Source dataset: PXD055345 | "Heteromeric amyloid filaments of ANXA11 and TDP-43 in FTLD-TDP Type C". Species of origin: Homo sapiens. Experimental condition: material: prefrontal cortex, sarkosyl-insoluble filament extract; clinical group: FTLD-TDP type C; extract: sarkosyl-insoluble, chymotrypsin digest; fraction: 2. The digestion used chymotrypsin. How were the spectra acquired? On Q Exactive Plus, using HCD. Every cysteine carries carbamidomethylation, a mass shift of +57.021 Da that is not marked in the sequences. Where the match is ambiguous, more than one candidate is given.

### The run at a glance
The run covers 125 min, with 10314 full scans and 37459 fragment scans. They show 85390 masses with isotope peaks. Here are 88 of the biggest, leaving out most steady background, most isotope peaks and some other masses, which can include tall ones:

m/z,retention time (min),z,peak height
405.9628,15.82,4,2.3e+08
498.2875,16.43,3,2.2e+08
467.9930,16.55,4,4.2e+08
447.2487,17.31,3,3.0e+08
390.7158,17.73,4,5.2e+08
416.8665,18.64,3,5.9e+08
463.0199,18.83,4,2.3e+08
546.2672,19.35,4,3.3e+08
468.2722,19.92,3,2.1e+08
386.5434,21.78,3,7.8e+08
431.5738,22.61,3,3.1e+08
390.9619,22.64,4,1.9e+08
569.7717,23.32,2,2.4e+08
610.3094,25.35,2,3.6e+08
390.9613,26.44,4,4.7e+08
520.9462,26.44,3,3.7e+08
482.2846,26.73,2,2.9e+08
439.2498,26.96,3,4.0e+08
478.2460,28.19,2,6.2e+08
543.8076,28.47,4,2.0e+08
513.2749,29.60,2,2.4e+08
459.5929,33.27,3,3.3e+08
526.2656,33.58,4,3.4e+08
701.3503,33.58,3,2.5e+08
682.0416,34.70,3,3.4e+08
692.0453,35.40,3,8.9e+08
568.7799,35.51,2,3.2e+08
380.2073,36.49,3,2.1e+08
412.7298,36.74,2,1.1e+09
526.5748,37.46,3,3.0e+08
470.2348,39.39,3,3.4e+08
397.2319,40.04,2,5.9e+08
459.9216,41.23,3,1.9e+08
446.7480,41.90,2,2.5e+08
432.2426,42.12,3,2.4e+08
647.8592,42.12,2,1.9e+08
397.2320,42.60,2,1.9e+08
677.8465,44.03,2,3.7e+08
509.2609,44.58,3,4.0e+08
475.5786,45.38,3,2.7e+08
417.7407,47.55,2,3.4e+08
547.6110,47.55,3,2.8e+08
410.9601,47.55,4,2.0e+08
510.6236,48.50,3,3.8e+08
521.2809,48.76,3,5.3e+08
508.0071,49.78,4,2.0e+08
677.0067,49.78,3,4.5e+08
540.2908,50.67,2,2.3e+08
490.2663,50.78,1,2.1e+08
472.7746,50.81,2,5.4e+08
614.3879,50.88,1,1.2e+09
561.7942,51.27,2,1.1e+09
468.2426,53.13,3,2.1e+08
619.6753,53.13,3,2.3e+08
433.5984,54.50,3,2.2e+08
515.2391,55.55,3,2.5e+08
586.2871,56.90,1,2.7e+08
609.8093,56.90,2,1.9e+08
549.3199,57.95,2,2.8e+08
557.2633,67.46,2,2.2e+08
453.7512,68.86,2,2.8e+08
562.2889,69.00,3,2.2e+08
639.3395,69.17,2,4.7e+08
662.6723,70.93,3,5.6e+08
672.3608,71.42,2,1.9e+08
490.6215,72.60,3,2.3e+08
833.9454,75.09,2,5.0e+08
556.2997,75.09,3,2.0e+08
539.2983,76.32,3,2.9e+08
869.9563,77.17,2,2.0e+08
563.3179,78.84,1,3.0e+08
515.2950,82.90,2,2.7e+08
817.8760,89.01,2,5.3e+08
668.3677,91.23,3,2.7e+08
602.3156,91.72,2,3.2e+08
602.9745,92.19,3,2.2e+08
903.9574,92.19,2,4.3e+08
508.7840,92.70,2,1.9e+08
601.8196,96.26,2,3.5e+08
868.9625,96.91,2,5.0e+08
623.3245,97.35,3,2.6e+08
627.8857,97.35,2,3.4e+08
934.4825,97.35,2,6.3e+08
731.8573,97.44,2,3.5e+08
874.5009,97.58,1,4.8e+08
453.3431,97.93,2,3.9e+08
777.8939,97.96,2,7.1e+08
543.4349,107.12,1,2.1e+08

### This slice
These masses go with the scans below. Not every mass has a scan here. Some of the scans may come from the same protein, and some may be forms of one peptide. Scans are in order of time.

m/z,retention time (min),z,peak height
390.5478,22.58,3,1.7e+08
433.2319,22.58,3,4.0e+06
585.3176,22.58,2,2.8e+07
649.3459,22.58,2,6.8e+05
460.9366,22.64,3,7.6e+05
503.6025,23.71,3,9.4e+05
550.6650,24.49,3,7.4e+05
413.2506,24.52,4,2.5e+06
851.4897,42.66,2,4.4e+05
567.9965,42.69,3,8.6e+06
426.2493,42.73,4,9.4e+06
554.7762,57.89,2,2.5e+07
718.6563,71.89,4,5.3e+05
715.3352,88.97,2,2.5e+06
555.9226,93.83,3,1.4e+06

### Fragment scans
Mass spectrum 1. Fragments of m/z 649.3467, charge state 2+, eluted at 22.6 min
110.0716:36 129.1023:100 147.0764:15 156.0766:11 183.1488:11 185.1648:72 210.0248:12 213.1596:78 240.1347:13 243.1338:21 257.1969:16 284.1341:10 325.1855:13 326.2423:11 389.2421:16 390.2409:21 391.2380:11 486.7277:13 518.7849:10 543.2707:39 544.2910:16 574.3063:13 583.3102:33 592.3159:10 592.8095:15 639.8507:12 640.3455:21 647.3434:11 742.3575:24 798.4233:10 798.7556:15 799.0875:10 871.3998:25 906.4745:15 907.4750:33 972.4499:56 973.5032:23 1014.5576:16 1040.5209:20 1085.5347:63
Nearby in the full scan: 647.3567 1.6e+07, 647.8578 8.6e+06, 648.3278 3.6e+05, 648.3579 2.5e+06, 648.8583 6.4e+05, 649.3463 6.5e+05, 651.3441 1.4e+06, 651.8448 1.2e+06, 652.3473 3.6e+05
Peptide: IVLTESGRSAHQ
Probability correct: 0.99
Annotated peaks:
213.1596 → b2
185.1648 → a2
1085.5347 → y10
972.4499 → y9
543.2707 → y10++
110.0716 → imm H
871.3998 → y8
742.3575 → y7
640.3455 → prec-H2O++
1014.5576 → b10
147.0764 → y1
592.8095 → y11++
486.7277 → y9++
326.2423 → b3
284.1341 → y2

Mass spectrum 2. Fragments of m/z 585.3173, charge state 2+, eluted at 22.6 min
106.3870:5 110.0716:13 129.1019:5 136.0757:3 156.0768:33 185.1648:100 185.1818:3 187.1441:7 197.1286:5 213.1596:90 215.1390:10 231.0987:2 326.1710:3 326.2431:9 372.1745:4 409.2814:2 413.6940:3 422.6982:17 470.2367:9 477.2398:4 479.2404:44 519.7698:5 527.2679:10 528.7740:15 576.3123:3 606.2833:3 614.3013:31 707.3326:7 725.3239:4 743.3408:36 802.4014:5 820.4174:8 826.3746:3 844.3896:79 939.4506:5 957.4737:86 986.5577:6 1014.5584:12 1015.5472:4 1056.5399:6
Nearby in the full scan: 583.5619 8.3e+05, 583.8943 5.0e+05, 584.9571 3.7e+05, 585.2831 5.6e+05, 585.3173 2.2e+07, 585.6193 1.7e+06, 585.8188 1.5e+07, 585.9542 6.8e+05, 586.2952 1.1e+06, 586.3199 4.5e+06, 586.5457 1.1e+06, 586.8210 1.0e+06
Relative to scan 1, this peptide measures about 128.06 Da lighter. The two peak together, so the shorter may have broken off the longer in the ion source. Shared peaks include scan 1's b2, b3 and b10. Moved by the same mass, divided by the ion's charge: that scan's y2 to 156.0768 (y1 here), y7 to 614.3013 (y6 here), y8 to 743.3408 (y7 here), y9 to 844.3896 (y8 here), y9++ to 422.6982 (y8++ here).
Peptide: IVLTESGRSAH
Probability correct: 0.99
Annotated peaks:
185.1648 → a2
213.1596 → b2
957.4737 → y9
844.3896 → y8
479.2404 → y9++
743.3408 → y7
156.0768 → y1
614.3013 → y6
422.6982 → y8++
528.7740 → y10++
110.0716 → imm H
1014.5584 → b10
527.2679 → y5
215.1390 → int LT
470.2367 → y9-H2O++
326.2431 → b3
187.1441 → int LT-CO
1056.5399 → y10
986.5577 → a10
519.7698 → y10-H2O++
197.1286 → int LT-H2O
372.1745 → y7++
413.6940 → y8-H2O++
576.3123 → prec-H2O++
826.3746 → y8-H2O
231.0987 → int TE
409.2814 → b4-H2O

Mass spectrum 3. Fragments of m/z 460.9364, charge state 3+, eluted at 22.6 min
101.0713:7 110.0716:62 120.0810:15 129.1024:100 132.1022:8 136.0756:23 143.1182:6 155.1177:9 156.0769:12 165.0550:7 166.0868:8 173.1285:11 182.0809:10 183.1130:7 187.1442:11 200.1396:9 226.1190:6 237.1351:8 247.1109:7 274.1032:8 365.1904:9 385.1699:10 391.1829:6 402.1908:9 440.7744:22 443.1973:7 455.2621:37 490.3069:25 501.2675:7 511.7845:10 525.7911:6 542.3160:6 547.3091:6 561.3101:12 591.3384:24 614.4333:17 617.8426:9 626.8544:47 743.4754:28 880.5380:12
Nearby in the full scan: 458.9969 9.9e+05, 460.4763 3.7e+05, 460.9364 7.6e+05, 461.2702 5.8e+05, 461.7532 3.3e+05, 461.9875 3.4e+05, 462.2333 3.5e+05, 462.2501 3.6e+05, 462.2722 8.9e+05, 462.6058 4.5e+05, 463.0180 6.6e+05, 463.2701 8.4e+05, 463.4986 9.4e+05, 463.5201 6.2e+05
Peptide: KASDVHEVRKVL
Probability correct: 0.99
Annotated peaks:
110.0716 → imm H
626.8544 → y11++
455.2621 → prec-NH3+++
743.4754 → y6
490.3069 → y8++
591.3384 → y10++
440.7744 → y7++
614.4333 → y5
880.5380 → y7
385.1699 → b4-NH3
200.1396 → b2
132.1022 → y1
237.1351 → int VH
274.1032 → int ASD
501.2675 → b5
183.1130 → b2-NH3

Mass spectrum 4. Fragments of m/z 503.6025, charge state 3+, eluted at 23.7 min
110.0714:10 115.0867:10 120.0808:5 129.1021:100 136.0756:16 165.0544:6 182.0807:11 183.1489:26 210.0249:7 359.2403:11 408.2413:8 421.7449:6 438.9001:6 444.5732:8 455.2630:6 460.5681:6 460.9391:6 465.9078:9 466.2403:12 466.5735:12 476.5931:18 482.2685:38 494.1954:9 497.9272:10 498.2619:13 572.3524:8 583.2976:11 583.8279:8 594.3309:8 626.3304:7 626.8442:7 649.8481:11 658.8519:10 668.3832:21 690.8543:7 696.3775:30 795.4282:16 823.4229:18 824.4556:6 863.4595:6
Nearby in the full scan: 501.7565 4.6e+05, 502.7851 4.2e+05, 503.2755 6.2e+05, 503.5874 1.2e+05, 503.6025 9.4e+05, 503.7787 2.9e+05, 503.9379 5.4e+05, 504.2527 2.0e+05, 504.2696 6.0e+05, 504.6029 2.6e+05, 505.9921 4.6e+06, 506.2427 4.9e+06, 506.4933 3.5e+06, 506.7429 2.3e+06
Peptide: KEM[Oxidation]IKSGM[Oxidation]NVARL
Probability correct: 0.90
Annotated peaks:
482.2685 → prec-CH4SO+++
498.2619 → prec-NH3+++ iso1
359.2403 → y3
497.9272 → prec-NH3+++
658.8519 → y12-CH4SO++
594.3309 → y11-CH4SO++
572.3524 → y5
690.8543 → y12++
626.3304 → y11++

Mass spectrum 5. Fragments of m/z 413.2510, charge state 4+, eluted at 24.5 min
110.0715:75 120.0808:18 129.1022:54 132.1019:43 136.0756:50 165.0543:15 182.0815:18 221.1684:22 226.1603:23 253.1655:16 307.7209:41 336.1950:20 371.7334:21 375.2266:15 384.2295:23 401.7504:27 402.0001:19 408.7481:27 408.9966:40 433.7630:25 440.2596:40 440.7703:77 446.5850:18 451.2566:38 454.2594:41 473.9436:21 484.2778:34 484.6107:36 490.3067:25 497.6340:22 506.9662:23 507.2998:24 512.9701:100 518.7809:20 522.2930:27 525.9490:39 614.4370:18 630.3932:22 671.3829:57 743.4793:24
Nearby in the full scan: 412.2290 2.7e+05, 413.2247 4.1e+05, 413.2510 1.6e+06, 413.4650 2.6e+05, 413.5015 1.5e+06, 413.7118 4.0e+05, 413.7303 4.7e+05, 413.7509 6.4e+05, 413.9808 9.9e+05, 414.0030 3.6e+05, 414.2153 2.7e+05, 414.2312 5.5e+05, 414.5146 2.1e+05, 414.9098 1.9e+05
Relative to scan 3, the neutral mass is about 269.19 Da heavier. Recurring here: that scan's y1, y5, y6, y7++ and y8++.
Peptide: IRKASDVHEVRKVL
Probability correct: 0.99
Annotated peaks:
512.9701 → y13+++
440.7703 → y7++
110.0715 → imm H
671.3829 → b6
132.1019 → y1
307.7209 → y5++
454.2594 → b8++
408.9966 → prec-NH3++++
408.7481 → prec-H2O++++
490.3067 → y8++
507.2998 → b13+++ iso1
743.4793 → y6
226.1603 → b4-H2O++
506.9662 → b13+++
473.9436 → b12+++
336.1950 → b6++
518.7809 → b9++
614.4370 → y5
253.1655 → b2-NH3

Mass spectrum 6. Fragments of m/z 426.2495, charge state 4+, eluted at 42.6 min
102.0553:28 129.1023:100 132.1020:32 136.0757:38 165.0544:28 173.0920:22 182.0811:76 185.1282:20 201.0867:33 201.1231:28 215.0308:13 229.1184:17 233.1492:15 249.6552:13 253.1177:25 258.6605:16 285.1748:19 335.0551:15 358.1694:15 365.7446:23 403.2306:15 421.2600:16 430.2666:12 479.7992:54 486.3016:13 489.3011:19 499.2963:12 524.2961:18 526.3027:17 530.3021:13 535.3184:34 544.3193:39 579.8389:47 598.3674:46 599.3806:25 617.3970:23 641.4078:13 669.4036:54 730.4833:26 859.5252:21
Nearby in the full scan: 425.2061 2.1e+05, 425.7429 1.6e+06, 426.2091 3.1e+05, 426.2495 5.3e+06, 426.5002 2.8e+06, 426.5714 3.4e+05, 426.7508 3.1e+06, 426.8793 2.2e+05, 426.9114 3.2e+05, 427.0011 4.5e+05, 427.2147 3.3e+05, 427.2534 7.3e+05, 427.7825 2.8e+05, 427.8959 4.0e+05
Peptide: IKGSGTAEVELKKGATL
Probability correct: 0.99
Annotated peaks:
479.7992 → y9++
579.8389 → y11++
535.3184 → y10-H2O++
132.1020 → y1
102.0553 → imm E
730.4833 → y7
599.3806 → y6-H2O
365.7446 → y7++
617.3970 → y6
859.5252 → y8
489.3011 → y5
524.2961 → b16+++
526.3027 → b6-H2O
421.2600 → y8-H2O++
233.1492 → y2
530.3021 → y16+++
430.2666 → y8++

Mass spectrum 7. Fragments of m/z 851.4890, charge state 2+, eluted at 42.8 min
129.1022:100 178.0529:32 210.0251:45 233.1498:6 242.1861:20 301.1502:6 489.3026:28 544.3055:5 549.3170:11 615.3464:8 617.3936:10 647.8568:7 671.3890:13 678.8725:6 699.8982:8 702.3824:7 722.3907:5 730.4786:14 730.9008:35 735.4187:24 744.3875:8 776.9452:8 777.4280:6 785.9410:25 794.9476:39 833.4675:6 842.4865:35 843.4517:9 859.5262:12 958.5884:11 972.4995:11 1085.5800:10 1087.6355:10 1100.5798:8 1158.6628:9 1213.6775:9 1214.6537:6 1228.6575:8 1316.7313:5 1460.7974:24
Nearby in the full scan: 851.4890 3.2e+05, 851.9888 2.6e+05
Same neutral mass as scan 6, in a different charge state and at about the same time. Shared peaks include scan 6's y2, y5, y6, y7 and y8.
Peptide: IKGSGTAEVELKKGATL
Probability correct: 0.99
Annotated peaks:
794.9476 → y16++
842.4865 → prec-H2O++
730.9008 → y15++
489.3026 → y5
785.9410 → b16++
1460.7974 → y15
735.4187 → b15++
242.1861 → b2
730.4786 → y7
671.3890 → b13++
859.5262 → y8
972.4995 → b10
958.5884 → y9
617.3936 → y6
1085.5800 → b11
1087.6355 → y10
1213.6775 → b12
843.4517 → b9
1158.6628 → y11
744.3875 → b8
615.3464 → b7
699.8982 → b14++
776.9452 → b16-H2O++
702.3824 → y14++
233.1498 → y2
777.4280 → b16-NH3++
1316.7313 → y13
722.3907 → y15-NH3++
544.3055 → b6

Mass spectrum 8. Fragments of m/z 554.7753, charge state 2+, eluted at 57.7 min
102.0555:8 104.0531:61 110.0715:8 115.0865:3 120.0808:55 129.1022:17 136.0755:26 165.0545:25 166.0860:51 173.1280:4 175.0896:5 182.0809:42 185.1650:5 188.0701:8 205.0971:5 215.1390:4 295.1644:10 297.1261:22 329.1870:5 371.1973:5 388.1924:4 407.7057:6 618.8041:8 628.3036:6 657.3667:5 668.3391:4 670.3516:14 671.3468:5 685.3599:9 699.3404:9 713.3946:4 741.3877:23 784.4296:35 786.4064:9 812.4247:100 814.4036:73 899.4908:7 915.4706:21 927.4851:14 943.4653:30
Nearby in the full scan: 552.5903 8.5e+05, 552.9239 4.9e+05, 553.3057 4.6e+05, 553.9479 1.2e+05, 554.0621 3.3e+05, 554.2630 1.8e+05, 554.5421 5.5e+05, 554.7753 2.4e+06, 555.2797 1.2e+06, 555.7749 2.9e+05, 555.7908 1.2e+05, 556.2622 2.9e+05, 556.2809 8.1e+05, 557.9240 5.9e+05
Peptide: IAREAEAAMF
Probability correct: 0.90
Annotated peaks:
812.4247 → b8
104.0531 → imm M
120.0808 → imm F
166.0860 → y1
784.4296 → a8
943.4653 → b9
741.3877 → b7
297.1261 → y2
915.4706 → a9
670.3516 → b6
102.0555 → imm E
371.1973 → b7++
713.3946 → a7

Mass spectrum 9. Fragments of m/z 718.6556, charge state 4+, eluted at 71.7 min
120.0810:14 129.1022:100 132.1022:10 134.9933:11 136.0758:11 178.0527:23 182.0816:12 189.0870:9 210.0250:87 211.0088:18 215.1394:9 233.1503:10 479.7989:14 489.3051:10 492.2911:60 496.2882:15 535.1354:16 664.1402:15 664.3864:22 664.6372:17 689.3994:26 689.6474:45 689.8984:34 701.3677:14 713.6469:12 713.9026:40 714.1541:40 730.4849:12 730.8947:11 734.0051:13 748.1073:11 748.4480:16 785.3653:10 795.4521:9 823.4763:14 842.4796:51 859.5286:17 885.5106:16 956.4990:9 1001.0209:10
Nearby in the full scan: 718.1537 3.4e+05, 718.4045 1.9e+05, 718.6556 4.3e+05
Peptide: DTKGPEIRTGLIKGSGTAEVELKKGATL selected as M+2
Probability correct: 0.90
Annotated peaks:
842.4796 → y25+++
689.6474 → y27++++ iso1
714.1541 → prec-NH3++++ iso1
713.9026 → prec-NH3++++
689.8984 → y27++++ iso2
689.3994 → y27++++
664.3864 → y26++++ iso1
859.5286 → y8
664.6372 → y26++++ iso2
748.4480 → y22+++ iso1
496.2882 → int PEIR
664.1402 → y26++++
479.7989 → y9++
823.4763 → y24+++
713.6469 → prec-H2O++++
730.4849 → y7
730.8947 → y15++
748.1073 → y22+++
233.1503 → y2
132.1022 → y1
489.3051 → y5
215.1394 → y2-H2O
956.4990 → b19++
189.0870 → a2

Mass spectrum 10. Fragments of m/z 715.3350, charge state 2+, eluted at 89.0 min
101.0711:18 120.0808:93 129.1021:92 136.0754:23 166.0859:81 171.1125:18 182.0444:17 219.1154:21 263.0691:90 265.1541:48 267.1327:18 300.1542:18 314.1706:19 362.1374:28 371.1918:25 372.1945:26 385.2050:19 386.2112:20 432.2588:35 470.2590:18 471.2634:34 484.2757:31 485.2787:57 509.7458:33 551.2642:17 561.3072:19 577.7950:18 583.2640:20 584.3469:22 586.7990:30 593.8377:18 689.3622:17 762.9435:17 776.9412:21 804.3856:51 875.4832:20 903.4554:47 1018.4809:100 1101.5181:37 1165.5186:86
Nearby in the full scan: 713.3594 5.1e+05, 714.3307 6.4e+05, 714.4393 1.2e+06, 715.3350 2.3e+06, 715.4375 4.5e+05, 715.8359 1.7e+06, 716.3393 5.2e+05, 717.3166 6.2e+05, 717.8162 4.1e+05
Peptide: KFGVEQDVDM[Oxidation]VF
Probability correct: 0.99
Annotated peaks:
1018.4809 → b9
120.0808 → imm F
263.0691 → int DM[Oxidation]
1165.5186 → b10
166.0859 → y1
804.3856 → b7
265.1541 → y2
903.4554 → b8
1101.5181 → b10-CH4SO
432.2588 → b4
509.7458 → b9++
362.1374 → int VDM[Oxidation]
583.2640 → b10++
561.3072 → b5
101.0711 → imm Q
689.3622 → b6

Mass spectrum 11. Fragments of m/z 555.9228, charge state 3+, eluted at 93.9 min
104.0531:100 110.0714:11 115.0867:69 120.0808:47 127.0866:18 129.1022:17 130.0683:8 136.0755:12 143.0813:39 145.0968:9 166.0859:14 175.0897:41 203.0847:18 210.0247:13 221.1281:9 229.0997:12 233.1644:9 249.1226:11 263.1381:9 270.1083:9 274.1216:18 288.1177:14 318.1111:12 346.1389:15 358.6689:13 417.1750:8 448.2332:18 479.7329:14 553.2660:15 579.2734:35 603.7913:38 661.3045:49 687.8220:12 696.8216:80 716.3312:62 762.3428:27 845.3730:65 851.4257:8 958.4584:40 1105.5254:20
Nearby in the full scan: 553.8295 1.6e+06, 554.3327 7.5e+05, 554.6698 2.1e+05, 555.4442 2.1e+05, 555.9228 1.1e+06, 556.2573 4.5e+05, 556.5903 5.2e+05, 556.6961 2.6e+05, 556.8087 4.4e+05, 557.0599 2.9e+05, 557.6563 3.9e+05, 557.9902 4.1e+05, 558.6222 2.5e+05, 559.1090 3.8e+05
Peptide: AAMADTFLEHMCRL
Probability correct: 0.99
Annotated peaks:
104.0531 → imm M
696.8216 → y11++
115.0867 → a2
845.3730 → y6
716.3312 → y5
661.3045 → y10++
120.0808 → imm F
175.0897 → int AM-CO
958.4584 → y7
143.0813 → b2
603.7913 → y9++
579.2734 → y4
762.3428 → y12++
1105.5254 → y8
448.2332 → y3
203.0847 → int AM
274.1216 → b3
553.2660 → y8++
479.7329 → y7++
288.1177 → int ADT
358.6689 → y5++
687.8220 → y11-H2O++
318.1111 → int MAD
110.0714 → imm H
249.1226 → int TF
270.1083 → int ADT-H2O
221.1281 → int TF-CO

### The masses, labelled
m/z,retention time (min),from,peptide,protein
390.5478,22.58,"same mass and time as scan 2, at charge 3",IVLTESGRSAH,a variant or close relative of PKM
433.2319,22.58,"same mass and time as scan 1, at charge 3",IVLTESGRSAHQ,a variant or close relative of PKM
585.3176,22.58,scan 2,IVLTESGRSAH,a variant or close relative of PKM
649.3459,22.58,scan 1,IVLTESGRSAHQ,a variant or close relative of PKM
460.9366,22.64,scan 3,KASDVHEVRKVL,PKM
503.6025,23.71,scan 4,KEM[Oxidation]IKSGM[Oxidation]NVARL,PKM
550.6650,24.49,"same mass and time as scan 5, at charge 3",IRKASDVHEVRKVL,PKM
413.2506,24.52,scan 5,IRKASDVHEVRKVL,PKM
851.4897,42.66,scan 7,IKGSGTAEVELKKGATL,PKM
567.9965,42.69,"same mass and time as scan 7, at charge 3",IKGSGTAEVELKKGATL,PKM
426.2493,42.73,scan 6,IKGSGTAEVELKKGATL,PKM
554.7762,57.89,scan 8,IAREAEAAMF,a variant or close relative of PKM
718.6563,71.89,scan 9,DTKGPEIRTGLIKGSGTAEVELKKGATL selected as M+2,PKM
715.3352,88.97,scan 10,KFGVEQDVDM[Oxidation]VF,PKM
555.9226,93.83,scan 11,AAMADTFLEHMCRL,PKM

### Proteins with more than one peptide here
- Scans 1, 2, 3, 4, 5, 6, 7, 8, 9, 10 and 11: 10 peptides of Pyruvate kinase PKM (PKM, P14618) or of its close relatives.